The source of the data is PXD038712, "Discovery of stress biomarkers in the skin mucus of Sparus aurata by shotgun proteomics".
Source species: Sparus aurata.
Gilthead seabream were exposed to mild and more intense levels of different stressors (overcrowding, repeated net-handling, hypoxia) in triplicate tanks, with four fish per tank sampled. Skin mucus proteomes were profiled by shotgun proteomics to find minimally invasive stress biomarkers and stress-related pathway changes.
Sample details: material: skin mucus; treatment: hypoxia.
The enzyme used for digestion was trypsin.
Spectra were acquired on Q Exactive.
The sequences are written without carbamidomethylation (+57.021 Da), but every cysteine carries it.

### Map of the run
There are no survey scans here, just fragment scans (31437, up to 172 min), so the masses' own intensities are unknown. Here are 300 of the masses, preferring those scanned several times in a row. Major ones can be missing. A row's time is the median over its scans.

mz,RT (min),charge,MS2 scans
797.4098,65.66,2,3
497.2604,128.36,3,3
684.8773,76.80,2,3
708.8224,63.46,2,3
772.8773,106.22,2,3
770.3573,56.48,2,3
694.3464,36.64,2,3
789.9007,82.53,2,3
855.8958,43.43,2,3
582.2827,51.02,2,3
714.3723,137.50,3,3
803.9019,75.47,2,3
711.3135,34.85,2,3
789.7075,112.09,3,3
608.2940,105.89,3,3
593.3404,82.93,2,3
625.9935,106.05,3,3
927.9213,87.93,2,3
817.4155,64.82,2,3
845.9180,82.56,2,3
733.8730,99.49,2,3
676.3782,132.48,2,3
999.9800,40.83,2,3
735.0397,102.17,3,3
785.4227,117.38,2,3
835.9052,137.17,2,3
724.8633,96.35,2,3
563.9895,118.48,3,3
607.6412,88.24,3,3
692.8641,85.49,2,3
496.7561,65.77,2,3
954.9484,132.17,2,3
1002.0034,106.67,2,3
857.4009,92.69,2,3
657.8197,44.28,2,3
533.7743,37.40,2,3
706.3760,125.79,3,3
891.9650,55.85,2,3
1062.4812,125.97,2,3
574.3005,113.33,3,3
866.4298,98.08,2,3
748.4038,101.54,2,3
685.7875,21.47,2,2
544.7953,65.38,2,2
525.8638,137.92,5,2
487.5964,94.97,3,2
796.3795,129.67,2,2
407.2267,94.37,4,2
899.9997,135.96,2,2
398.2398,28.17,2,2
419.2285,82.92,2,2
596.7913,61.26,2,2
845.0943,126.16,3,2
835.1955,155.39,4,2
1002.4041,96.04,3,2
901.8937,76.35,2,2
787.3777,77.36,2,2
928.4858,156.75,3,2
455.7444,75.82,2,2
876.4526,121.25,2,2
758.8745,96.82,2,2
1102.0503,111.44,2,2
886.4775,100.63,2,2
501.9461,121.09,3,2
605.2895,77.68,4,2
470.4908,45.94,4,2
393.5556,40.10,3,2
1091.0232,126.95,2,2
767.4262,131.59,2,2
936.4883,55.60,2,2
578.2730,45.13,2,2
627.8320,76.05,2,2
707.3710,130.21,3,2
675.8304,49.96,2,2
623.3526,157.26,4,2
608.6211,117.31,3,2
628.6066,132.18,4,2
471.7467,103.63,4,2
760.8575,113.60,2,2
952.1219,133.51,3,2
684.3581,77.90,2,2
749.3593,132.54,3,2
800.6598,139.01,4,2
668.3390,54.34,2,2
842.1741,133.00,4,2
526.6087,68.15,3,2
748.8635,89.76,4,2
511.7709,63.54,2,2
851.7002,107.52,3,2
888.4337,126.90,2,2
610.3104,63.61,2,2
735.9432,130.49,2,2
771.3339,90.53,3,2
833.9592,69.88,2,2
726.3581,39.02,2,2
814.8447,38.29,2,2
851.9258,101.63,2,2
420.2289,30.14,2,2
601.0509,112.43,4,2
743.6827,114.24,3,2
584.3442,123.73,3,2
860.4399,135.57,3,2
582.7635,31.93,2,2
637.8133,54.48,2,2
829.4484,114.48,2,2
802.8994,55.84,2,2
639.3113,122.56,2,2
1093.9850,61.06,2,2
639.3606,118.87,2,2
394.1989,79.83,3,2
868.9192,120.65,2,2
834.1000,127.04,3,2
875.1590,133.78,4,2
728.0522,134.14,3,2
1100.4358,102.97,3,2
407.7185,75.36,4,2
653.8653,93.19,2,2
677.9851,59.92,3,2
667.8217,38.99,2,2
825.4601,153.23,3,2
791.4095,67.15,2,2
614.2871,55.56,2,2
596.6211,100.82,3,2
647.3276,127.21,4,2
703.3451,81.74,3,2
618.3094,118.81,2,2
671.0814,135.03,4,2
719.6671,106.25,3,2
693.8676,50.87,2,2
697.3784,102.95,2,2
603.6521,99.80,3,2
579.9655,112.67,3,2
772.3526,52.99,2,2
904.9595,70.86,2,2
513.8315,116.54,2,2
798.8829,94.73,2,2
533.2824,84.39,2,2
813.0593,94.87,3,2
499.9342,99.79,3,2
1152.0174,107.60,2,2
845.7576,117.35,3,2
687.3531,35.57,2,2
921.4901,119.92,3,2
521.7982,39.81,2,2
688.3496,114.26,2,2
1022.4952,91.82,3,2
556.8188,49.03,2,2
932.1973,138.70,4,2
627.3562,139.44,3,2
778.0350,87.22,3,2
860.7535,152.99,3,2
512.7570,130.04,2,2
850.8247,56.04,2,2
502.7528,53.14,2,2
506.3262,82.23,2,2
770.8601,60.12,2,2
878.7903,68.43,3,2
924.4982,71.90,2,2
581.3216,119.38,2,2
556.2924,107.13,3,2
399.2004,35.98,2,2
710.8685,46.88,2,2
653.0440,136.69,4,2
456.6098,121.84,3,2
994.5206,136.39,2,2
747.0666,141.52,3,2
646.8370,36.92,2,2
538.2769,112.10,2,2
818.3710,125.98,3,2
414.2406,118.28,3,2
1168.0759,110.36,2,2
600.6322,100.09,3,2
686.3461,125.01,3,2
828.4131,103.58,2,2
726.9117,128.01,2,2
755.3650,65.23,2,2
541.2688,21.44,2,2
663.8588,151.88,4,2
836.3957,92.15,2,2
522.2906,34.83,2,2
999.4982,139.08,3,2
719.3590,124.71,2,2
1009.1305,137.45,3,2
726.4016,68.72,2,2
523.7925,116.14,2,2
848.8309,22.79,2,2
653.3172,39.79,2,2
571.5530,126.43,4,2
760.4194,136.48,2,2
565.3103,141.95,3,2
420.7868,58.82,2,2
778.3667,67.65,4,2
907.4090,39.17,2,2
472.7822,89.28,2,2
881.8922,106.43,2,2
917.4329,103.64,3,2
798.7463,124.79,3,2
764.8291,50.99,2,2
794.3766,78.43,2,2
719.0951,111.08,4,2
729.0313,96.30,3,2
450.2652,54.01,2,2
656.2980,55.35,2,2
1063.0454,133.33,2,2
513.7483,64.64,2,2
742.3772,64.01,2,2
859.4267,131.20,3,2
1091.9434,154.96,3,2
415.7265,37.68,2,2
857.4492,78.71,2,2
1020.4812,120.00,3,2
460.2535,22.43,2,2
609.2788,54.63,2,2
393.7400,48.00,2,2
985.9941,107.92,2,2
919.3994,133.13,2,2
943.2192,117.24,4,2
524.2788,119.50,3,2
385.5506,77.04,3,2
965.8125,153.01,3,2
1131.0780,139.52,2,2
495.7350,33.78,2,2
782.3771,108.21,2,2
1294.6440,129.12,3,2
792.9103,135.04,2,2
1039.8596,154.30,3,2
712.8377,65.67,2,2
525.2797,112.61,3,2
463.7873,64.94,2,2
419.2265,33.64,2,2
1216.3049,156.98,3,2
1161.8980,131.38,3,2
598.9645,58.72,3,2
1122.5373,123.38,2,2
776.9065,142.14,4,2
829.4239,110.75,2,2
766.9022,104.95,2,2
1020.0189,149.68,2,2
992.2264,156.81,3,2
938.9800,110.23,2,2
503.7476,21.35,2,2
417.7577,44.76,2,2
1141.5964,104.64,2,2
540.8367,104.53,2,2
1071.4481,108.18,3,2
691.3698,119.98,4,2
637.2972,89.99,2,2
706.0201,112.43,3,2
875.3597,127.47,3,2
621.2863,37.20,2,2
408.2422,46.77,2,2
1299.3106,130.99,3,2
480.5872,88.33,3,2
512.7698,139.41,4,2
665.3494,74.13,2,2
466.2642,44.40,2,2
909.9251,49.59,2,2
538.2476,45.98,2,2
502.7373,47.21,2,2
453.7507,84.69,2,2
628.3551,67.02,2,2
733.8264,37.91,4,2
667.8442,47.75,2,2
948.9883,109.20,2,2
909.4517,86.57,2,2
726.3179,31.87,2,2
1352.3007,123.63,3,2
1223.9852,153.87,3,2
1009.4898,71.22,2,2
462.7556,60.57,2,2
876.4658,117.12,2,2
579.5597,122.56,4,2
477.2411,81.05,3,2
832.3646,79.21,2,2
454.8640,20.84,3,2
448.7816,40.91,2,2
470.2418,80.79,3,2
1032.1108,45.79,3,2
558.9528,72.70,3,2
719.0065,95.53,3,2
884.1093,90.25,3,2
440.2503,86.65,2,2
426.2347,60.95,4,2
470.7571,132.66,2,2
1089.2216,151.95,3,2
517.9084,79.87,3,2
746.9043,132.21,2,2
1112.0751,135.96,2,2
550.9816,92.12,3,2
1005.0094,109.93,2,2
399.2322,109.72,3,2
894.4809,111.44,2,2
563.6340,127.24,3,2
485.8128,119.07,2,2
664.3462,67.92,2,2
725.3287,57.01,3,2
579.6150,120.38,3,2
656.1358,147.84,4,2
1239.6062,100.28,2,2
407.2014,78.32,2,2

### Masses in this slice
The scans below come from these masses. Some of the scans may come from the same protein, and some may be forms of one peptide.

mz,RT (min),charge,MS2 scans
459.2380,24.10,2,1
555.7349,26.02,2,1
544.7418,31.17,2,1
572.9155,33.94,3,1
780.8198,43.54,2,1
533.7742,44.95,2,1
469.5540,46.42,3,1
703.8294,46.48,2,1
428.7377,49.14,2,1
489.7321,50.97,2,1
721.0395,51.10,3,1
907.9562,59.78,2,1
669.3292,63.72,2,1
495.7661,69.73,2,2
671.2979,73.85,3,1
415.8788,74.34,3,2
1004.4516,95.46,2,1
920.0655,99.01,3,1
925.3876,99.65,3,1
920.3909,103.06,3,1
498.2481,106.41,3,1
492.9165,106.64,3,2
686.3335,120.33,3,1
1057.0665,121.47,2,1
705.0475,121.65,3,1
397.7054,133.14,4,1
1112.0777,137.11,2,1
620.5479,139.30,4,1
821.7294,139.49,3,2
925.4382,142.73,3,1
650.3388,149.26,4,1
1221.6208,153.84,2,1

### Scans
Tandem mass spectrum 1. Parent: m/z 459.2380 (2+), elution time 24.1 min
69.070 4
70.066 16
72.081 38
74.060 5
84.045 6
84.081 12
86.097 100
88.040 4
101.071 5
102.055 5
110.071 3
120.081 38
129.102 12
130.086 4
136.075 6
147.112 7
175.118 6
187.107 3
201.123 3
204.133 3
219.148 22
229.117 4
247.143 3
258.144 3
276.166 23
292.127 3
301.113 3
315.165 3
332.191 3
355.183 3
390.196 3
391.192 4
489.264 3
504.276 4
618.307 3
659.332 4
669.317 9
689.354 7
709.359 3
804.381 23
Top hit: FVSSYQGK with an M+2 precursor
Match probability: 0.65
Peak labels:
| m/z | ion |
|---|---|
| 147.11 | y1 |
| 204.13 | y2 |
| 332.19 | y3 |
| 669.32 | y6 |
| 247.14 | b2 |
| 129.10 | y1-H2O |
| 130.09 | y1-NH3 |
| 187.11 | y2-NH3 |
| 315.17 | y3-NH3 |
| 219.15 | a2 |
| 72.08 | imm(V) |
| 84.05 | imm(Q-NH3) |
| 84.08 | imm(K-NH3) |
| 101.07 | imm(Q) |
| 120.08 | imm(F) |
| 136.08 | imm(Y) |

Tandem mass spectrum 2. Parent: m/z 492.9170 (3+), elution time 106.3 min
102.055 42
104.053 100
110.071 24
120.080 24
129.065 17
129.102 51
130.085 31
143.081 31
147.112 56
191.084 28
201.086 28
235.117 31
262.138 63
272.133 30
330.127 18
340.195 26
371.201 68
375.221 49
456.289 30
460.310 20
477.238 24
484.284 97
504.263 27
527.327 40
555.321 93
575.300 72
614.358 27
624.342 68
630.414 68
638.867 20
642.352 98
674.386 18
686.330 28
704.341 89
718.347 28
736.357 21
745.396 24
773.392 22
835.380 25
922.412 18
Top hit: RDVLASMEAELDK
Match probability: 0.99
Peak labels:
| m/z | ion |
|---|---|
| 147.11 | y1 |
| 262.14 | y2 |
| 375.22 | y3 |
| 504.26 | y4 |
| 575.30 | y5 |
| 704.34 | y6 |
| 835.38 | y7 |
| 922.41 | y8 |
| 272.13 | b2 |
| 371.20 | b3 |
| 484.28 | b4 |
| 555.32 | b5 |
| 642.35 | b6 |
| 773.39 | b7 |
| 129.10 | y1-H2O |
| 130.09 | y1-NH3 |
| 686.33 | y6-H2O |
| 624.34 | b6-H2O |
| 456.29 | a4 |
| 527.33 | a5 |
| 614.36 | a6 |
| 745.40 | a7 |
| 201.09 | internal-EA |
| 330.13 | internal-EAE |
| 102.06 | imm(E) |
| 104.05 | imm(M) |

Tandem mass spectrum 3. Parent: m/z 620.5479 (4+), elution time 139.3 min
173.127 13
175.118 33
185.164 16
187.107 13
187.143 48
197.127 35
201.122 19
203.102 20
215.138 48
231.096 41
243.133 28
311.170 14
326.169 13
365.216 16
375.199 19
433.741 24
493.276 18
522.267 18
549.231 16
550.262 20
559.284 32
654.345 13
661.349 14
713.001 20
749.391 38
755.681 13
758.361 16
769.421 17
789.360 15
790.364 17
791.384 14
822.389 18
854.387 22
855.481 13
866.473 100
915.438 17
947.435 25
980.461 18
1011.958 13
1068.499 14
Top hit: ITELESVQHDIDSM[Oxidation]REEYLR
Match probability: 0.90
Peak labels:
| m/z | ion |
|---|---|
| 175.12 | y1 |
| 550.26 | y8++ |
| 790.36 | y12++ |
| 854.39 | y13++ |
| 947.44 | y15++ |
| 1011.96 | y16++ |
| 1068.50 | y17++ |
| 755.68 | y18+++ |
| 789.36 | y19+++ |
| 215.14 | b2 |
| 758.36 | y12-CH4SO++ |
| 822.39 | y13-CH4SO++ |
| 915.44 | y15-CH4SO++ |
| 197.13 | b2-H2O |
| 326.17 | b3-H2O |
| 187.14 | a2 |

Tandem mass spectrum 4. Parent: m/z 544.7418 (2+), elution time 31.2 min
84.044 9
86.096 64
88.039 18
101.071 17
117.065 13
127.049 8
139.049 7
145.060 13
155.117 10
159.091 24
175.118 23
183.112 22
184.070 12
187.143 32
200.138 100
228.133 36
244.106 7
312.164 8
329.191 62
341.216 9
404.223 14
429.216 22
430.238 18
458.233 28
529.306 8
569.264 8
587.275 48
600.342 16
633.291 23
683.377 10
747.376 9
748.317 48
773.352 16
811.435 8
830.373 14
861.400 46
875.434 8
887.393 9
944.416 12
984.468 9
Top hit: GSGGGWEEPGR
Match probability: 0.99
Peak labels:
| m/z | ion |
|---|---|
| 175.12 | y1 |
| 329.19 | y3 |
| 458.23 | y4 |
| 587.28 | y5 |
| 773.35 | y6 |
| 830.37 | y7 |
| 887.39 | y8 |
| 944.42 | y9 |
| 145.06 | b2 |
| 312.16 | y3-NH3 |
| 569.26 | y5-H2O |
| 127.05 | b2-H2O |
| 184.07 | b3-H2O |
| 117.07 | a2 |
| 84.04 | imm(E-H2O) |
| 159.09 | imm(W) |
Probable second peptide in the scan: NLIDNDTQR, charge 2, m/z 544.77; its peaks: b2 228.13, b3 341.22, y3 404.22, y5 633.29, y6 748.32, y7 861.40

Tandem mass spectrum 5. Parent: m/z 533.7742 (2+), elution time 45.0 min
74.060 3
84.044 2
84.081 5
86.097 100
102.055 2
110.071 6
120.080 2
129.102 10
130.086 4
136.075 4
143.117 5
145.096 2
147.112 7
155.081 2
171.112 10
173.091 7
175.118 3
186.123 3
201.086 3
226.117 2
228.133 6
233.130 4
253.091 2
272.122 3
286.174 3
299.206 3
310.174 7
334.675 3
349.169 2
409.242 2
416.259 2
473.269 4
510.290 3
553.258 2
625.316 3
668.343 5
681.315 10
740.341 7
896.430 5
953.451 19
Top hit: IGGVDDTVYK
Match probability: 0.99
Peak labels:
| m/z | ion |
|---|---|
| 147.11 | y1 |
| 310.17 | y2 |
| 409.24 | y3 |
| 510.29 | y4 |
| 625.32 | y5 |
| 740.34 | y6 |
| 896.43 | y8 |
| 953.45 | y9 |
| 171.11 | b2 |
| 228.13 | b3 |
| 129.10 | y1-H2O |
| 130.09 | y1-NH3 |
| 143.12 | a2 |
| 272.12 | internal-GVD |
| 74.06 | imm(T) |
| 84.08 | imm(K-NH3) |
| 86.10 | imm(L/I) |
| 136.08 | imm(Y) |

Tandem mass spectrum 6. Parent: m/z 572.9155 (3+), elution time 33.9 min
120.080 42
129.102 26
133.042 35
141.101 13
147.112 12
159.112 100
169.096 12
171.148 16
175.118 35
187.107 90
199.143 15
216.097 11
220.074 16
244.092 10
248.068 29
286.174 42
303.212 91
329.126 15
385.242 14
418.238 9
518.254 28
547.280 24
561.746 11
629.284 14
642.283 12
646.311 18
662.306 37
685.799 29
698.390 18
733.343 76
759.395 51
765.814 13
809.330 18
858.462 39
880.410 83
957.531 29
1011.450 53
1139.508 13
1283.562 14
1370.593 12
Top hit: VSCSGSQMFADEDKR
Match probability: 0.99
Peak labels:
| m/z | ion |
|---|---|
| 175.12 | y1 |
| 303.21 | y2 |
| 418.24 | y3 |
| 547.28 | y4 |
| 662.31 | y5 |
| 733.34 | y6 |
| 880.41 | y7 |
| 1011.45 | y8 |
| 1139.51 | y9 |
| 1283.56 | y11 |
| 642.28 | y11++ |
| 1370.59 | y12 |
| 685.80 | y12++ |
| 765.81 | y13++ |
| 809.33 | y14++ |
| 187.11 | b2 |
| 561.75 | y9-NH3++ |
| 169.10 | b2-H2O |
| 329.13 | b3-H2O |
| 159.11 | a2 |
| 216.10 | internal-SQ |
| 220.07 | internal-SC-CO |
| 248.07 | internal-SC |
| 120.08 | imm(F) |
| 133.04 | imm(C(cam)) |

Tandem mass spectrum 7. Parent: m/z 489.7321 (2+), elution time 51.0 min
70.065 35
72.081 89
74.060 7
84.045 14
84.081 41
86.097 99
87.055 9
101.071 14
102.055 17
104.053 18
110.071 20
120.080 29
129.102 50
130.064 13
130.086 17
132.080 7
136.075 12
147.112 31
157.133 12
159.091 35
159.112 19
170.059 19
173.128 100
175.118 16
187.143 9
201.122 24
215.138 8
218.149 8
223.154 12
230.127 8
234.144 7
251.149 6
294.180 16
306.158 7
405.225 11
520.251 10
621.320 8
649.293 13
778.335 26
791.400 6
Top hit: SLEEDVMR
Match probability: 0.99
Peak labels:
| m/z | ion |
|---|---|
| 175.12 | y1 |
| 306.16 | y2 |
| 405.23 | y3 |
| 520.25 | y4 |
| 649.29 | y5 |
| 778.34 | y6 |
| 201.12 | b2 |
| 173.13 | a2 |
| 72.08 | imm(V) |
| 84.05 | imm(E-H2O) |
| 86.10 | imm(L/I) |
| 102.06 | imm(E) |
| 104.05 | imm(M) |

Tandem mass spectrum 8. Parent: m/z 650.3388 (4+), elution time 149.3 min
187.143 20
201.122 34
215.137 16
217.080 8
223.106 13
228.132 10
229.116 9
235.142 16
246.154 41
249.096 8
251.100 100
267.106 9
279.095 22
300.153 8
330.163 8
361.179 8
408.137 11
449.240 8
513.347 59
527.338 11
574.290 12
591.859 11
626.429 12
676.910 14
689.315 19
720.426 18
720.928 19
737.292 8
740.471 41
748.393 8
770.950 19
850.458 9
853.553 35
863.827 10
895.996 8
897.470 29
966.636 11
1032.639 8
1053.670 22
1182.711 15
Top hit: DYETDLASYTSGLESLLNIPIKR
Match probability: 0.99
Peak labels:
| m/z | ion |
|---|---|
| 513.35 | y4 |
| 626.43 | y5 |
| 740.47 | y6 |
| 853.55 | y7 |
| 966.64 | y8 |
| 1053.67 | y9 |
| 527.34 | y9++ |
| 1182.71 | y10 |
| 591.86 | y10++ |
| 676.91 | y12++ |
| 720.43 | y13++ |
| 770.95 | y14++ |
| 896.00 | y16++ |
| 279.10 | b2 |
| 408.14 | b3 |
| 737.29 | b6 |
| 251.10 | a2 |
| 201.12 | internal-SL |
| 217.08 | internal-TD |
| 228.13 | internal-LN |
| 229.12 | internal-DL |
| 300.15 | internal-DLA |
| 330.16 | internal-TDL |
| 720.93 | y13++ isotope |

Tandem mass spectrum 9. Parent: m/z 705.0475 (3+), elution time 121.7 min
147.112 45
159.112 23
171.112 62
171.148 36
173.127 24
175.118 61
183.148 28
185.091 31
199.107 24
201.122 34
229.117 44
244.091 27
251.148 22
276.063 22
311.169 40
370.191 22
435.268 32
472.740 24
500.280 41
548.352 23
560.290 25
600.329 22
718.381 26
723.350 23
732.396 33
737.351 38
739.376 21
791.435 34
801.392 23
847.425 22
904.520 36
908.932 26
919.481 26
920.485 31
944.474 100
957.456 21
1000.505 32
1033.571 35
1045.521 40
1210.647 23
Top hit: VVPTPVNFTITPDTLQNTR
Match probability: 0.90
Peak labels:
| m/z | ion |
|---|---|
| 175.12 | y1 |
| 732.40 | y6 |
| 847.43 | y7 |
| 944.47 | y8 |
| 472.74 | y8++ |
| 1045.52 | y9 |
| 171.15 | a2 |
| 311.17 | internal-PVN |

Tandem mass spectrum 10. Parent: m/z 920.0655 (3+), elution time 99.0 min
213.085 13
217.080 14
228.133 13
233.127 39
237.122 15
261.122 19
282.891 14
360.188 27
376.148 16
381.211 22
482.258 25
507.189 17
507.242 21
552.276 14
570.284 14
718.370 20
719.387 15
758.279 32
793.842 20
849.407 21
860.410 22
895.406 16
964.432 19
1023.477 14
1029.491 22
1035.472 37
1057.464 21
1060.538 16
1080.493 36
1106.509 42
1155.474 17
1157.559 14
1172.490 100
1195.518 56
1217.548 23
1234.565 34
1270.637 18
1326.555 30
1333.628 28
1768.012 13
Top hit: SEVVHGGGNGYDPYMDGYNTYTFSK
Match probability: 0.90
Peak labels:
| m/z | ion |
|---|---|
| 381.21 | y3 |
| 482.26 | y4 |
| 860.41 | y7 |
| 1023.48 | y8 |
| 1080.49 | y9 |
| 1195.52 | y10 |
| 1326.56 | y11 |
| 793.84 | y13++ |
| 217.08 | b2 |
| 552.28 | b5 |
| 1057.46 | b11 |
| 1172.49 | b12 |
| 213.09 | internal-DP |
| 233.13 | internal-PY-CO |
| 261.12 | internal-PY |
| 376.15 | internal-YDP |
| 507.19 | internal-DPYM |
Probable second peptide in the scan: YTLEVQAADMGGEGLTGK, charge 2, m/z 920.44; its peaks: b4 507.24, y8 718.37, y9 849.41, y10 964.43, y11 1035.47, y12 1106.51, y13 1234.57, y14 1333.63

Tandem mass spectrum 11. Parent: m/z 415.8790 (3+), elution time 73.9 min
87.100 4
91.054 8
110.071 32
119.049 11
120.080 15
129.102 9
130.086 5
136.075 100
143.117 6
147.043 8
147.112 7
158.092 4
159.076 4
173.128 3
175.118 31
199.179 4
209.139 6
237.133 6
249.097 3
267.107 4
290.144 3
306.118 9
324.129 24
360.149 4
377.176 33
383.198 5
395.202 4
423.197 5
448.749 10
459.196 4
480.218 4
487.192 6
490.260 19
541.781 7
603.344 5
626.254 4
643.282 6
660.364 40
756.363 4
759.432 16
Top hit: YGEHVGLLSDR
Match probability: 0.99
Peak labels:
| m/z | ion |
|---|---|
| 175.12 | y1 |
| 290.14 | y2 |
| 377.18 | y3 |
| 490.26 | y4 |
| 603.34 | y5 |
| 660.36 | y6 |
| 759.43 | y7 |
| 448.75 | y8++ |
| 541.78 | y10++ |
| 487.19 | b4 |
| 643.28 | b6 |
| 756.36 | b7 |
| 158.09 | y1-NH3 |
| 360.15 | y3-NH3 |
| 459.20 | a4 |
| 209.14 | internal-HV-CO |
| 237.13 | internal-HV |
| 249.10 | internal-EH-H2O |
| 267.11 | internal-EH |
| 306.12 | internal-GEH-H2O |
| 324.13 | internal-GEH |
| 423.20 | internal-GEHV |
| 110.07 | imm(H) |
| 136.08 | imm(Y) |

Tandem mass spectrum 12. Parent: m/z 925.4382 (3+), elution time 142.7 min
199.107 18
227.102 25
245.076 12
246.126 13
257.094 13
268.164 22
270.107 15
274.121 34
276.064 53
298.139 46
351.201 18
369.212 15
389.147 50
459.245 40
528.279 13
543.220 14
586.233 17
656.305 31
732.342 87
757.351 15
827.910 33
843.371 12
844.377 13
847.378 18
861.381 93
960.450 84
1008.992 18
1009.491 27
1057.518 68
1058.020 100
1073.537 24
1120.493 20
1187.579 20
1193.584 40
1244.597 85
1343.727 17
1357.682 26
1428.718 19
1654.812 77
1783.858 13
Top hit: ICDPGLTSFEPEALGNLVEGTDFHR
Match probability: 0.99
Peak labels:
| m/z | ion |
|---|---|
| 459.25 | y3 |
| 732.34 | y6 |
| 861.38 | y7 |
| 960.45 | y8 |
| 1073.54 | y9 |
| 1187.58 | y10 |
| 1244.60 | y11 |
| 1357.68 | y12 |
| 1428.72 | y13 |
| 1654.81 | y15 |
| 827.91 | y15++ |
| 1783.86 | y16 |
| 1193.58 | y22++ |
| 274.12 | b2 |
| 389.15 | b3 |
| 543.22 | b5 |
| 656.31 | b6 |
| 757.35 | b7 |
| 844.38 | b8 |
| 1120.49 | b10 |
| 843.37 | y7-H2O |
| 246.13 | a2 |
| 199.11 | internal-EP-CO |
| 227.10 | internal-EP |
| 268.16 | internal-PGL |
| 270.11 | internal-DPG |
| 276.06 | internal-CD |
| 298.14 | internal-PEA |
| 369.21 | internal-PGLT |

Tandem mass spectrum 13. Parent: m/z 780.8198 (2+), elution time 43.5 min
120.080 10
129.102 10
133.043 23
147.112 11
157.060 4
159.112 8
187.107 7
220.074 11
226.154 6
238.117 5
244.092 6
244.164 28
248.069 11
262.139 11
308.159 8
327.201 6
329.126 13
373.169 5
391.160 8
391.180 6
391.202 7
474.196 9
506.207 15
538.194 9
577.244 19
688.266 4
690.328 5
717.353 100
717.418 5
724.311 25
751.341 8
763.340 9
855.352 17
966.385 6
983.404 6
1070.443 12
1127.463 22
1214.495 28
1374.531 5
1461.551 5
Relative to scan 6, the neutral mass is about 156.10 Da lighter. The peaks in common include that scan's b2. Moved by the same mass: that scan's y2 to 147.11 (y1 here), y3 to 262.14 (y2 here), y4 to 391.18 (y3 here), y5 to 506.21 (y4 here), y6 to 577.24 (y5 here).
Top hit: VSCSGSQMFADEDK
Match probability: 0.99
Peak labels:
| m/z | ion |
|---|---|
| 147.11 | y1 |
| 262.14 | y2 |
| 391.18 | y3 |
| 506.21 | y4 |
| 577.24 | y5 |
| 724.31 | y6 |
| 855.35 | y7 |
| 983.40 | y8 |
| 1070.44 | y9 |
| 1127.46 | y10 |
| 1214.50 | y11 |
| 1374.53 | y12 |
| 1461.55 | y13 |
| 187.11 | b2 |
| 129.10 | y1-H2O |
| 373.17 | y3-H2O |
| 329.13 | b3-H2O |
| 688.27 | b7-H2O |
| 966.39 | b9-H2O |
| 159.11 | a2 |
| 220.07 | internal-SC-CO |
| 248.07 | internal-SC |
| 120.08 | imm(F) |
| 133.04 | imm(C(cam)) |

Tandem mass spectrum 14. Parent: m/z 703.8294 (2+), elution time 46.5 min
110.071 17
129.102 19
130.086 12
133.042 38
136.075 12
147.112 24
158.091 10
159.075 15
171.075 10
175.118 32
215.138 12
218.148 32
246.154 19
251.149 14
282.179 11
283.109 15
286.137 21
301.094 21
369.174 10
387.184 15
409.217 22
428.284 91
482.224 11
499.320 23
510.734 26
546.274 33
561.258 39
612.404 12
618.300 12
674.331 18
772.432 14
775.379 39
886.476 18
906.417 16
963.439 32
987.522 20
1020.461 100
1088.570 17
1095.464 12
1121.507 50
Top hit: GDLTGGMTQHYAR
Match probability: 0.99
Peak labels:
| m/z | ion |
|---|---|
| 175.12 | y1 |
| 246.15 | y2 |
| 409.22 | y3 |
| 546.27 | y4 |
| 674.33 | y5 |
| 775.38 | y6 |
| 906.42 | y7 |
| 963.44 | y8 |
| 482.22 | y8++ |
| 1020.46 | y9 |
| 510.73 | y9++ |
| 1121.51 | y10 |
| 561.26 | y10++ |
| 286.14 | b3 |
| 387.18 | b4 |
| 158.09 | y1-NH3 |
| 369.17 | b4-H2O |
| 159.08 | internal-TG |
| 215.14 | internal-LT |
| 110.07 | imm(H) |
| 136.08 | imm(Y) |

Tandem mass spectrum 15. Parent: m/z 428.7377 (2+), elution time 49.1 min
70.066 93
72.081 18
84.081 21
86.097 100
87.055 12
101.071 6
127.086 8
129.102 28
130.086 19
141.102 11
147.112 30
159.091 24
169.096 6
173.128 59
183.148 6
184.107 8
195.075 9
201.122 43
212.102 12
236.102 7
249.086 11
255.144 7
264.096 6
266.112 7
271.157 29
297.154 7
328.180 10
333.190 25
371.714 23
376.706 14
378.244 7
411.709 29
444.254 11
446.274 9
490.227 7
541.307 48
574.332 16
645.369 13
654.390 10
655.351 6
Top hit: NPAGAIWK
Match probability: 0.99
Peak labels:
| m/z | ion |
|---|---|
| 147.11 | y1 |
| 333.19 | y2 |
| 446.27 | y3 |
| 574.33 | y5 |
| 645.37 | y6 |
| 371.71 | y7++ |
| 212.10 | b2 |
| 129.10 | y1-H2O |
| 130.09 | y1-NH3 |
| 195.08 | b2-NH3 |
| 266.11 | b3-NH3 |
| 87.06 | a1 |
| 184.11 | a2 |
| 255.14 | a3 |
| 141.10 | internal-PA-CO |
| 169.10 | internal-PA |
| 297.15 | internal-PAGA |
| 70.07 | imm(P) |
| 84.08 | imm(K-NH3) |
| 86.10 | imm(L/I) |
| 159.09 | imm(W) |

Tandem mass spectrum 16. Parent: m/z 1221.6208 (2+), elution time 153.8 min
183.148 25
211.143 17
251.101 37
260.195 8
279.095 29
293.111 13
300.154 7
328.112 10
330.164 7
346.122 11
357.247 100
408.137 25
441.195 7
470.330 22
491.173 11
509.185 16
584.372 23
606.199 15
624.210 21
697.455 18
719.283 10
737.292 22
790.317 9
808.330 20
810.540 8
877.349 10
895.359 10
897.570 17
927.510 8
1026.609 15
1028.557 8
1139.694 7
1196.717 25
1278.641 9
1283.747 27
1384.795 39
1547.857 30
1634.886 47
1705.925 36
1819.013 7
Against scan 8, the neutral mass is about 156.10 Da lighter. The peaks in common include scan 8's b2, b3 and b6. Moved by the same mass: that scan's y4 to 357.25 (y3 here), y5 to 470.33 (y4 here), y6 to 584.37 (y5 here), y7 to 697.46 (y6 here), y8 to 810.54 (y7 here).
Top hit: DYETDLASYTSGLESLLNIPIK
Match probability: 0.99
Peak labels:
| m/z | ion |
|---|---|
| 260.20 | y2 |
| 357.25 | y3 |
| 470.33 | y4 |
| 584.37 | y5 |
| 697.46 | y6 |
| 810.54 | y7 |
| 897.57 | y8 |
| 1026.61 | y9 |
| 1139.69 | y10 |
| 1196.72 | y11 |
| 1283.75 | y12 |
| 1384.80 | y13 |
| 1547.86 | y14 |
| 1634.89 | y15 |
| 1705.93 | y16 |
| 1819.01 | y17 |
| 279.10 | b2 |
| 408.14 | b3 |
| 509.19 | b4 |
| 624.21 | b5 |
| 737.29 | b6 |
| 808.33 | b7 |
| 895.36 | b8 |
| 491.17 | b4-H2O |
| 606.20 | b5-H2O |
| 719.28 | b6-H2O |
| 790.32 | b7-H2O |
| 877.35 | b8-H2O |
| 251.10 | a2 |
| 183.15 | internal-IP-CO |
| 211.14 | internal-IP |
| 293.11 | internal-YE |
| 300.15 | internal-DLA |
| 328.11 | internal-ETD-H2O |
| 330.16 | internal-TDL |
| 346.12 | internal-ETD |

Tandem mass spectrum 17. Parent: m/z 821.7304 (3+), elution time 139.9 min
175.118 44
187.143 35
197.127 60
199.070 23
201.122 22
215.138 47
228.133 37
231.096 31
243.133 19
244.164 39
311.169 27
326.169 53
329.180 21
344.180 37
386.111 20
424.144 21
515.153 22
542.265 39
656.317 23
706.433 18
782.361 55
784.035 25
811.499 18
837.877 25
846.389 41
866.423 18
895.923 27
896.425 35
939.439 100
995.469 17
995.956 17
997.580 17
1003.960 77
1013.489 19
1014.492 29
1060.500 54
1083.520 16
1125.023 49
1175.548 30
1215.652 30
Against scan 3, the neutral mass is about 15.99 Da lighter. The peaks in common include scan 3's b2 and y1. Shifted by that mass, divided by the ion's charge: that scan's y8++ to 542.27, y12++ to 782.36, y13++ to 846.39, y15++ to 939.44, y16++ to 1003.96.
Top hit: ITELESVQHDIDSMREEYLR
Match probability: 0.99
Peak labels:
| m/z | ion |
|---|---|
| 175.12 | y1 |
| 1083.52 | y8 |
| 542.27 | y8++ |
| 656.32 | y10++ |
| 782.36 | y12++ |
| 846.39 | y13++ |
| 895.92 | y14++ |
| 939.44 | y15++ |
| 1003.96 | y16++ |
| 1060.50 | y17++ |
| 1125.02 | y18++ |
| 1175.55 | y19++ |
| 784.04 | y19+++ |
| 215.14 | b2 |
| 344.18 | b3 |
| 837.88 | y13-NH3++ |
| 197.13 | b2-H2O |
| 326.17 | b3-H2O |
| 187.14 | a2 |
| 228.13 | internal-VQ |
| 231.10 | internal-TE |
| 243.13 | internal-EL |
| 896.43 | y14++ isotope |

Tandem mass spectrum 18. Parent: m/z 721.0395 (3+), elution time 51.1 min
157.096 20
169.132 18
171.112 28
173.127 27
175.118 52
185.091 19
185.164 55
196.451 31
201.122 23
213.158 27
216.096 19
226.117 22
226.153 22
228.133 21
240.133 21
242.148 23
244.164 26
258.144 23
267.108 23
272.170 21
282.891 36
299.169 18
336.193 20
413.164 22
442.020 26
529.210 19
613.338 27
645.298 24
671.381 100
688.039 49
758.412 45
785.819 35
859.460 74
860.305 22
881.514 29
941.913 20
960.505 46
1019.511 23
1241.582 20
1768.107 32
Top hit: VINTSAAGPSTTTTTSPSQAIR
Match probability: 0.90
Peak labels:
| m/z | ion |
|---|---|
| 175.12 | y1 |
| 671.38 | y6 |
| 336.19 | y6++ |
| 758.41 | y7 |
| 859.46 | y8 |
| 960.51 | y9 |
| 213.16 | b2 |
| 185.16 | a2 |
| 226.12 | internal-AGP |

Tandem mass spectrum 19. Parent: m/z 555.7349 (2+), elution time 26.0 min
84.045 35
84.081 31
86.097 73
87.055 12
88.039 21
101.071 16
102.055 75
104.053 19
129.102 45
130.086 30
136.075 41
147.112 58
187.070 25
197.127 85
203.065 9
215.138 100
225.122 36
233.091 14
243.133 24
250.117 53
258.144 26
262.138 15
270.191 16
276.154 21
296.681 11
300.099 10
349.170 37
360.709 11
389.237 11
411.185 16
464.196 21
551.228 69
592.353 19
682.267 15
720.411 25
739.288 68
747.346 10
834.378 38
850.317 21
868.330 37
Top hit: ELEGMSDSDK
Match probability: 0.99
Peak labels:
| m/z | ion |
|---|---|
| 147.11 | y1 |
| 262.14 | y2 |
| 349.17 | y3 |
| 464.20 | y4 |
| 551.23 | y5 |
| 682.27 | y6 |
| 739.29 | y7 |
| 868.33 | y8 |
| 243.13 | b2 |
| 129.10 | y1-H2O |
| 130.09 | y1-NH3 |
| 850.32 | y8-H2O |
| 225.12 | b2-H2O |
| 411.19 | b4-H2O |
| 102.06 | a1 |
| 215.14 | a2 |
| 187.07 | internal-EG |
| 203.07 | internal-SD |
| 84.05 | imm(E-H2O) |
| 84.08 | imm(K-NH3) |
| 86.10 | imm(L/I) |
| 88.04 | imm(D) |
| 104.05 | imm(M) |

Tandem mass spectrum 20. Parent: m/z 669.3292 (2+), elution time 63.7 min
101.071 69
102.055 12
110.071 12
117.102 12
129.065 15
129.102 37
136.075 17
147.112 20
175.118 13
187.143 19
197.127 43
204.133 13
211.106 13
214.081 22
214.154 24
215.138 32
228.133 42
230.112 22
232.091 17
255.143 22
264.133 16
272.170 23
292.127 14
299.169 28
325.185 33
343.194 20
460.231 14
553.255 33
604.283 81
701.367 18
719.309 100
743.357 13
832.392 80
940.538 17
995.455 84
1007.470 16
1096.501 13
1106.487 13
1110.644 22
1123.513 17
Top hit: LTQYIDGSGMPR
Match probability: 0.99
Peak labels:
| m/z | ion |
|---|---|
| 175.12 | y1 |
| 272.17 | y2 |
| 460.23 | y4 |
| 604.28 | y6 |
| 719.31 | y7 |
| 832.39 | y8 |
| 995.46 | y9 |
| 1123.51 | y10 |
| 215.14 | b2 |
| 343.19 | b3 |
| 255.14 | y2-NH3 |
| 1106.49 | y10-NH3 |
| 553.26 | y10-H2O++ |
| 197.13 | b2-H2O |
| 325.19 | b3-H2O |
| 187.14 | a2 |
| 230.11 | internal-TQ |
| 264.13 | internal-QY-CO |
| 292.13 | internal-QY |
| 101.07 | imm(Q) |
| 136.08 | imm(Y) |

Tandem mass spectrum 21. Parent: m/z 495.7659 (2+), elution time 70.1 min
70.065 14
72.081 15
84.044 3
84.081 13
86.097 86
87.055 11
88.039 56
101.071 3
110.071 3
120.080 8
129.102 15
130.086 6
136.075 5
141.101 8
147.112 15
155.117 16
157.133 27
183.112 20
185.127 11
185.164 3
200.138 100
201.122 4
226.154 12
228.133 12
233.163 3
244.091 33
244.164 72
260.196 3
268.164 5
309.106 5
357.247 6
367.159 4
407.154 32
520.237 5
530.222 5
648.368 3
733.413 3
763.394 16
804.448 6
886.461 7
Top hit: NIDQYIPK
Match probability: 0.99
Peak labels:
| m/z | ion |
|---|---|
| 147.11 | y1 |
| 244.16 | y2 |
| 357.25 | y3 |
| 648.37 | y5 |
| 763.39 | y6 |
| 228.13 | b2 |
| 129.10 | y1-H2O |
| 130.09 | y1-NH3 |
| 226.15 | y2-H2O |
| 87.06 | a1 |
| 200.14 | a2 |
| 244.09 | internal-DQ |
| 407.15 | internal-DQY |
| 520.24 | internal-IDQY |
| 70.07 | imm(P) |
| 84.04 | imm(Q-NH3) |
| 84.08 | imm(K-NH3) |
| 86.10 | imm(L/I) |
| 88.04 | imm(D) |
| 101.07 | imm(Q) |
| 136.08 | imm(Y) |

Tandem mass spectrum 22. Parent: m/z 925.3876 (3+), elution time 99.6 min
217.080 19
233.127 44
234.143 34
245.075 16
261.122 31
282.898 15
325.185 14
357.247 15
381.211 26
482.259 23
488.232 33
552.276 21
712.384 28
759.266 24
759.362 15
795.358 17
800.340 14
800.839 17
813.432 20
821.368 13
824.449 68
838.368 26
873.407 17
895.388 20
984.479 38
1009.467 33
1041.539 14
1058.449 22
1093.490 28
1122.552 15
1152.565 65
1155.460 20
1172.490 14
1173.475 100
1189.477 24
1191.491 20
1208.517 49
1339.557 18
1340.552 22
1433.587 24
Against scan 10, the neutral mass is about 15.97 Da heavier. Recurring here: that scan's b2, b5, b12, y3 and y4.
Top hit: SEVVHGGGNGYDPYM[Oxidation]DGYNTYTFSK
Match probability: 0.90
Peak labels:
| m/z | ion |
|---|---|
| 234.14 | y2 |
| 381.21 | y3 |
| 482.26 | y4 |
| 217.08 | b2 |
| 552.28 | b5 |
| 1172.49 | b12 |
| 1155.46 | b12-NH3 |

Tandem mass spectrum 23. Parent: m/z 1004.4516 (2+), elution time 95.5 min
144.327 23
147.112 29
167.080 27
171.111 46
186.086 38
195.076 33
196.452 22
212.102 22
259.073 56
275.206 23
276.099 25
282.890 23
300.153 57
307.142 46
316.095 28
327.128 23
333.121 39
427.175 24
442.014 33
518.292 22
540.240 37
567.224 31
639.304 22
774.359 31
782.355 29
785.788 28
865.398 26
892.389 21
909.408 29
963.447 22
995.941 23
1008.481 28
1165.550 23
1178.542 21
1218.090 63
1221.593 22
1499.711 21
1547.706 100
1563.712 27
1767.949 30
Top hit: QM[Oxidation]GQPNDNVVQTLEMCK
Match probability: 0.99
Peak labels:
| m/z | ion |
|---|---|
| 147.11 | y1 |
| 307.14 | y2 |
| 567.22 | y4 |
| 909.41 | y7 |
| 1008.48 | y8 |
| 1221.59 | y10 |
| 1547.71 | y13 |
| 774.36 | y13++ |
| 276.10 | b2 |
| 333.12 | b3 |
| 892.39 | y7-NH3 |
| 212.10 | b2-CH4SO |
| 259.07 | b2-NH3 |
| 316.10 | b3-NH3 |
| 327.13 | internal-PND |
| 540.24 | internal-PNDNV |
| 639.30 | internal-PNDNVV |

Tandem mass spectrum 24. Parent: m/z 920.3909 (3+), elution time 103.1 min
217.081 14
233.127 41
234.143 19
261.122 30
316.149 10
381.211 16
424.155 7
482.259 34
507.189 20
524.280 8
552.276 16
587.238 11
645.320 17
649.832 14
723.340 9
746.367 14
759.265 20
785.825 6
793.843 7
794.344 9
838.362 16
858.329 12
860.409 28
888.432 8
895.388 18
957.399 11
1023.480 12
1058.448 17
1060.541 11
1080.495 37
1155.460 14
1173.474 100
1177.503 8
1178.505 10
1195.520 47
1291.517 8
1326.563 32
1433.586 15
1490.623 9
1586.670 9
Against scan 10, this peptide measures about 0.98 Da heavier. Shared peaks include that scan's y3, y4, y7, y8, y9, y10, y11 and y13++. Moved by the same mass: scan 10's b11 to 1058.45, b12 to 1173.47.
Top hit: SEVVHGGGN[Deamidated]GYDPYMDGYNTYTFSK
Match probability: 0.98
Peak labels:
| m/z | ion |
|---|---|
| 234.14 | y2 |
| 381.21 | y3 |
| 482.26 | y4 |
| 645.32 | y5 |
| 746.37 | y6 |
| 860.41 | y7 |
| 1023.48 | y8 |
| 1080.50 | y9 |
| 1195.52 | y10 |
| 1326.56 | y11 |
| 1586.67 | y13 |
| 793.84 | y13++ |
| 217.08 | b2 |
| 316.15 | b3 |
| 552.28 | b5 |
| 723.34 | b8 |
| 838.36 | b9 |
| 895.39 | b10 |
| 1058.45 | b11 |
| 1173.47 | b12 |
| 587.24 | b12++ |
| 1433.59 | b14 |
| 1177.50 | y10-H2O |
| 1155.46 | b12-H2O |
| 524.28 | a5 |
| 233.13 | internal-PY-CO |
| 261.12 | internal-PY |
| 507.19 | internal-DPYM |
| 794.34 | y13++ isotope |
| 1178.51 | y10-H2O isotope |

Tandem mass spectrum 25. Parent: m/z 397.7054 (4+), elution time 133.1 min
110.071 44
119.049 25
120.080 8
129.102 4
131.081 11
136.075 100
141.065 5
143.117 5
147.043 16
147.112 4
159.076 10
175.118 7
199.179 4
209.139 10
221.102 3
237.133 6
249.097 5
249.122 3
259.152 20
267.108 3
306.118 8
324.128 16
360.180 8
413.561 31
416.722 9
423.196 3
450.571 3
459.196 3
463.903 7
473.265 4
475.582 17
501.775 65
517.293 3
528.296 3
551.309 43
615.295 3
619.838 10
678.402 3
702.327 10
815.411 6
Top hit: YGEHVGLLSDRWR
Match probability: 0.99
Peak labels:
| m/z | ion |
|---|---|
| 175.12 | y1 |
| 517.29 | y3 |
| 259.15 | y3++ |
| 360.18 | y5++ |
| 416.72 | y6++ |
| 473.27 | y7++ |
| 501.78 | y8++ |
| 551.31 | y9++ |
| 619.84 | y10++ |
| 413.56 | y10+++ |
| 475.58 | y12+++ |
| 615.30 | y4-NH3 |
| 702.33 | y5-NH3 |
| 815.41 | y6-NH3 |
| 209.14 | internal-HV-CO |
| 237.13 | internal-HV |
| 249.10 | internal-EH-H2O |
| 267.11 | internal-EH |
| 306.12 | internal-GEH-H2O |
| 324.13 | internal-GEH |
| 423.20 | internal-GEHV |
| 110.07 | imm(H) |
| 136.08 | imm(Y) |

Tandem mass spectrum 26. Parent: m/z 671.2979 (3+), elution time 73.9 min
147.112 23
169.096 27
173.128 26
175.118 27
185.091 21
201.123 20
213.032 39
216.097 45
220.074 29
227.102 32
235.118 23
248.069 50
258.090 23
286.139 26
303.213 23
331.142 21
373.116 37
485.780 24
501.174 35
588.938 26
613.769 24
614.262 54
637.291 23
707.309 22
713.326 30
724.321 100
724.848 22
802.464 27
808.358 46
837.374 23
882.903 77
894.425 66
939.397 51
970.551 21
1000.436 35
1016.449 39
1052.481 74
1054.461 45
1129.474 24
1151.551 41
Top hit: SCPCDQLVLMTCEDRK
Match probability: 0.99
Peak labels:
| m/z | ion |
|---|---|
| 147.11 | y1 |
| 303.21 | y2 |
| 707.31 | y5 |
| 808.36 | y6 |
| 939.40 | y7 |
| 1052.48 | y8 |
| 1151.55 | y9 |
| 882.90 | y14++ |
| 588.94 | y14+++ |
| 248.07 | b2 |
| 220.07 | a2 |
| 373.12 | internal-PCD |
| 501.17 | internal-PCDQ |
| 614.26 | internal-PCDQL |
| 713.33 | internal-PCDQLV |

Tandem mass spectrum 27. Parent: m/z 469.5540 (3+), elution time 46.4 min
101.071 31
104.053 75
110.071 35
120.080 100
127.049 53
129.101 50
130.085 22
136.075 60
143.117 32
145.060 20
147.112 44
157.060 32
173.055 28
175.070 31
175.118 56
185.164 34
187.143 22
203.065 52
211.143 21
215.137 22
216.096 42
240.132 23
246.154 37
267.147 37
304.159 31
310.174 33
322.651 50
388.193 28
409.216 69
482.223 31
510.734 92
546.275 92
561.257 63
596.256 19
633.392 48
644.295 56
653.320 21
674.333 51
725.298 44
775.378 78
Same neutral mass as scan 14, at another charge and at about the same time. Recurring here: that scan's y2, y3, y4, y5, y6, y8++, y9++ and y10++.
Top hit: GDLTGGMTQHYAR
Match probability: 0.99
Peak labels:
| m/z | ion |
|---|---|
| 175.12 | y1 |
| 246.15 | y2 |
| 409.22 | y3 |
| 546.28 | y4 |
| 674.33 | y5 |
| 775.38 | y6 |
| 388.19 | y6++ |
| 482.22 | y8++ |
| 510.73 | y9++ |
| 561.26 | y10++ |
| 173.06 | b2 |
| 145.06 | a2 |
| 187.14 | internal-LT-CO |
| 215.14 | internal-LT |
| 216.10 | internal-TGG |
| 101.07 | imm(Q) |
| 104.05 | imm(M) |
| 110.07 | imm(H) |
| 136.08 | imm(Y) |

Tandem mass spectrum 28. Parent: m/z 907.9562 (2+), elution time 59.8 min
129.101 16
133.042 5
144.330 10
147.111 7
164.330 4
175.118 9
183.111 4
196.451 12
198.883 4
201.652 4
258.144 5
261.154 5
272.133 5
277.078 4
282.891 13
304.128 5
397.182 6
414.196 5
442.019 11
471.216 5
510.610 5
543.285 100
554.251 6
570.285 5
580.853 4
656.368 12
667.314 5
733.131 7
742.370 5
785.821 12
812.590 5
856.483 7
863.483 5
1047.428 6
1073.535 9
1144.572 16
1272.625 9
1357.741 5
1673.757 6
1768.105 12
Top hit: TPGGTTGVAGCTVIPGAGNK
Match probability: 0.90
Peak labels:
| m/z | ion |
|---|---|
| 147.11 | y1 |
| 261.15 | y2 |
| 543.29 | y6 |
| 656.37 | y7 |
| 856.48 | y9 |
| 1073.54 | y11 |
| 1144.57 | y12 |
| 414.20 | b5 |
| 742.37 | b9 |
| 1272.63 | b14 |
| 129.10 | y1-H2O |
| 554.25 | b7-H2O |
| 258.14 | internal-TGV |
| 397.18 | internal-PGAGN |
| 471.22 | internal-PGGTTG |
| 133.04 | imm(C(cam)) |

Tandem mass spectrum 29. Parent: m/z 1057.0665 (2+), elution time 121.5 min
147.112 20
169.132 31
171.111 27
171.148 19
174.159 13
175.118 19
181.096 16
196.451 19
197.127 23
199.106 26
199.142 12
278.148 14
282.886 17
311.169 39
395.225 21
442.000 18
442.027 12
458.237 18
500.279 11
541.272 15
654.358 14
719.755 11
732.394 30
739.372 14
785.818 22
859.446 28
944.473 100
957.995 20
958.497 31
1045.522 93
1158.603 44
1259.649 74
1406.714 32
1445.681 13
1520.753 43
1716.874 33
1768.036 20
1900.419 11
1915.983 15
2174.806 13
The same neutral mass as scan 9, in a different charge state and at about the same time. The peaks in common include that scan's y1, y6, y8 and y9.
Top hit: VVPTPVNFTITPDTLQNTR
Match probability: 0.99
Peak labels:
| m/z | ion |
|---|---|
| 175.12 | y1 |
| 732.39 | y6 |
| 944.47 | y8 |
| 1045.52 | y9 |
| 1158.60 | y10 |
| 1259.65 | y11 |
| 1406.71 | y12 |
| 1520.75 | y13 |
| 1716.87 | y15 |
| 958.00 | y17++ |
| 199.14 | b2 |
| 171.15 | a2 |
| 169.13 | internal-VP-CO |
| 171.11 | internal-PT-CO |
| 181.10 | internal-PT-H2O |
| 197.13 | internal-VP |
| 199.11 | internal-PT |
| 311.17 | internal-PVN |
| 395.23 | internal-VPTP |
| 458.24 | internal-PVNF |
| 958.50 | y17++ isotope |

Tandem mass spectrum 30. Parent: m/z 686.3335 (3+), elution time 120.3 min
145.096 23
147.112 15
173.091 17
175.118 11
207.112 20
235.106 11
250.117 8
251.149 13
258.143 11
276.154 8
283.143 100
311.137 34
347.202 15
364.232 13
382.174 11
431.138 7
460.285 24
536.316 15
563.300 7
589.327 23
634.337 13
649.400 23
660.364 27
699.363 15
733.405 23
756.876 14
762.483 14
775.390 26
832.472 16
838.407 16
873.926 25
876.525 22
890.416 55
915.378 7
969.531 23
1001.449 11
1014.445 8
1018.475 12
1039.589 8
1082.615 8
Top hit: FYAYDGEELHVVASSLEK
Match probability: 0.99
Peak labels:
| m/z | ion |
|---|---|
| 147.11 | y1 |
| 276.15 | y2 |
| 563.30 | y5 |
| 634.34 | y6 |
| 733.41 | y7 |
| 832.47 | y8 |
| 969.53 | y9 |
| 1082.62 | y10 |
| 699.36 | y13++ |
| 756.88 | y14++ |
| 838.41 | y15++ |
| 873.93 | y16++ |
| 311.14 | b2 |
| 382.17 | b3 |
| 258.14 | y2-H2O |
| 283.14 | a2 |
| 207.11 | internal-YA-CO |
| 235.11 | internal-YA |
| 251.15 | internal-LH |
| 431.14 | internal-DGEE |
Probable second peptide in the scan: TAIIHLINYQDDAELATR, charge 3, m/z 686.36; its peaks: b2 173.09, y1 175.12, y3 347.20, y4 460.29, b5 536.32, y5 589.33, b6 649.40, y6 660.36, b7 762.48, y7 775.39, b8 876.53, y8 890.42, y9 1018.48, b9 1039.59

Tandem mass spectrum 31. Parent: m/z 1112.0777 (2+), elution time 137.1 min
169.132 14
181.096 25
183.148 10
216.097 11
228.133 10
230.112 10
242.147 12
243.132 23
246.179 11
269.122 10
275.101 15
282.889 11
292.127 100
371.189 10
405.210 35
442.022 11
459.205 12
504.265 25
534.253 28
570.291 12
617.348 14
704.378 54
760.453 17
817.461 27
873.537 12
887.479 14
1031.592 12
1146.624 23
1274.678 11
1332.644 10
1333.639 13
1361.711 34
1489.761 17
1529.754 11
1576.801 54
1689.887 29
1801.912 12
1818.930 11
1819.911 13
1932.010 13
Top hit: YQLELSQSQDTLLSIEEVK
Match probability: 0.99
Peak labels:
| m/z | ion |
|---|---|
| 246.18 | y2 |
| 504.27 | y4 |
| 617.35 | y5 |
| 704.38 | y6 |
| 817.46 | y7 |
| 1031.59 | y9 |
| 1146.62 | y10 |
| 1274.68 | y11 |
| 1361.71 | y12 |
| 1489.76 | y13 |
| 1576.80 | y14 |
| 1689.89 | y15 |
| 1818.93 | y16 |
| 1932.01 | y17 |
| 292.13 | b2 |
| 405.21 | b3 |
| 534.25 | b4 |
| 1801.91 | y16-NH3 |
| 275.10 | b2-NH3 |
| 216.10 | internal-SQ |
| 242.15 | internal-QL |
| 243.13 | internal-LE |
| 371.19 | internal-QLE |
| 459.21 | internal-SIEE |

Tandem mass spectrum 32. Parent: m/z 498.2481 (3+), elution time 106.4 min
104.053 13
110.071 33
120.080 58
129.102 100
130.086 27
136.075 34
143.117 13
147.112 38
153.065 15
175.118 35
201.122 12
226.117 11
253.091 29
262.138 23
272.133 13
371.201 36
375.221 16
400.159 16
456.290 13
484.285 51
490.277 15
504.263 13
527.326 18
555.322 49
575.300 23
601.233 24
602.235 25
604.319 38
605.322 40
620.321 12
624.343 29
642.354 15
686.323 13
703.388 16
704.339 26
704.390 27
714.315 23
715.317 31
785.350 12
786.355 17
Relative to scan 2, this peptide measures about 15.99 Da heavier. Shared peaks include scan 2's b5, b6, y1, y2, y3, y4, y5 and y6.
Top hit: RDVLASM[Oxidation]EAELDK
Match probability: 0.99
Peak labels:
| m/z | ion |
|---|---|
| 147.11 | y1 |
| 262.14 | y2 |
| 375.22 | y3 |
| 504.26 | y4 |
| 575.30 | y5 |
| 704.34 | y6 |
| 272.13 | b2 |
| 371.20 | b3 |
| 484.29 | b4 |
| 555.32 | b5 |
| 642.35 | b6 |
| 129.10 | y1-H2O |
| 130.09 | y1-NH3 |
| 624.34 | b6-H2O |
| 456.29 | a4 |
| 527.33 | a5 |
| 104.05 | imm(M) |

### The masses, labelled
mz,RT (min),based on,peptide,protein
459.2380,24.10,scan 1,FVSSYQGK with an M+2 precursor (uncertain),"Uncharacterized protein (A0A671UJV1), if the peptide is right"
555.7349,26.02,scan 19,ELEGMSDSDK,Desmoplakin b (A0A671W225)
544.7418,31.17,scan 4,GSGGGWEEPGR,Desmoplakin b (A0A671W225)
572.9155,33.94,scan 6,VSCSGSQMFADEDKR,Desmoplakin b (A0A671W225)
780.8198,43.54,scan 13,VSCSGSQMFADEDK,Desmoplakin b (A0A671W225)
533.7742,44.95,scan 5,IGGVDDTVYK,Uncharacterized protein (A0A671UJV1)
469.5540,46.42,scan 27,GDLTGGMTQHYAR,Desmoplakin b (A0A671W225)
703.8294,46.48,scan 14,GDLTGGMTQHYAR,Desmoplakin b (A0A671W225)
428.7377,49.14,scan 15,NPAGAIWK,Uncharacterized protein (A0A671UJV1)
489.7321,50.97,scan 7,SLEEDVMR,a variant or close relative of Desmoplakin b (A0A671W225)
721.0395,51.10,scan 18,VINTSAAGPSTTTTTSPSQAIR,CHD8
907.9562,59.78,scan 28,TPGGTTGVAGCTVIPGAGNK,CHD8
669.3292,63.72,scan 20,LTQYIDGSGMPR,camk2d1
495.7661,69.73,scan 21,NIDQYIPK,Desmoplakin b (A0A671W225)
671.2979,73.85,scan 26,SCPCDQLVLMTCEDRK,Uncharacterized protein (A0A671UJV1)
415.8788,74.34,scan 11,YGEHVGLLSDR,Desmoplakin b (A0A671W225)
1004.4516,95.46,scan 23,QM[Oxidation]GQPNDNVVQTLEMCK,Desmoplakin b (A0A671W225)
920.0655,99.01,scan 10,SEVVHGGGNGYDPYMDGYNTYTFSK,Desmoplakin b (A0A671W225)
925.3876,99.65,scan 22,SEVVHGGGNGYDPYM[Oxidation]DGYNTYTFSK,Desmoplakin b (A0A671W225)
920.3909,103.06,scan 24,SEVVHGGGN[Deamidated]GYDPYMDGYNTYTFSK,Desmoplakin b (A0A671W225)
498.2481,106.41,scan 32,RDVLASM[Oxidation]EAELDK,Desmoplakin b (A0A671W225)
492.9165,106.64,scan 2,RDVLASMEAELDK,Desmoplakin b (A0A671W225)
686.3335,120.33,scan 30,FYAYDGEELHVVASSLEK,Uncharacterized protein (A0A671UJV1)
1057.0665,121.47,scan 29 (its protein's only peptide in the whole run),VVPTPVNFTITPDTLQNTR,VPS26C (rests on one peptide)
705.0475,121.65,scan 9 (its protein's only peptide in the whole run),VVPTPVNFTITPDTLQNTR,VPS26C (rests on one peptide)
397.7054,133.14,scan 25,YGEHVGLLSDRWR,Desmoplakin b (A0A671W225)
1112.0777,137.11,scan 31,YQLELSQSQDTLLSIEEVK,Desmoplakin b (A0A671W225)
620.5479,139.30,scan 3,ITELESVQHDIDSM[Oxidation]REEYLR,Desmoplakin b (A0A671W225)
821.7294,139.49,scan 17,ITELESVQHDIDSMREEYLR,Desmoplakin b (A0A671W225)
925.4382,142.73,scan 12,ICDPGLTSFEPEALGNLVEGTDFHR,camk2d1
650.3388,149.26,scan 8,DYETDLASYTSGLESLLNIPIKR,Desmoplakin b (A0A671W225)
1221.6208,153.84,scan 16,DYETDLASYTSGLESLLNIPIK,Desmoplakin b (A0A671W225)

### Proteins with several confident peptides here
- Scans 2, 3, 4, 6, 7, 8, 10, 11, 13, 14, 16, 17, 19, 21, 22, 23, 24, 25, 27, 31 and 32: 16 peptides of Desmoplakin b (LOC115591463, A0A671W225) or of its close relatives.
- Scans 5, 15, 26 and 30: 4 peptides of Uncharacterized protein (A0A671UJV1). These scans cover residues 81-98 and 128-161 of its 234 residues. Scan 1 may belong here too.
- Scans 12 and 20: 2 peptides of calcium/calmodulin-dependent protein kinase (camk2d1, A0A671Y6M3). These scans cover residues 413-437 and 475-486 of its 519 residues.
- Scans 18 and 28: 2 peptides of Chromodomain-helicase-DNA-binding protein 8 (CHD8, A0A671XYC6). These scans cover residues 460-481 and 586-605 of its 2560 residues.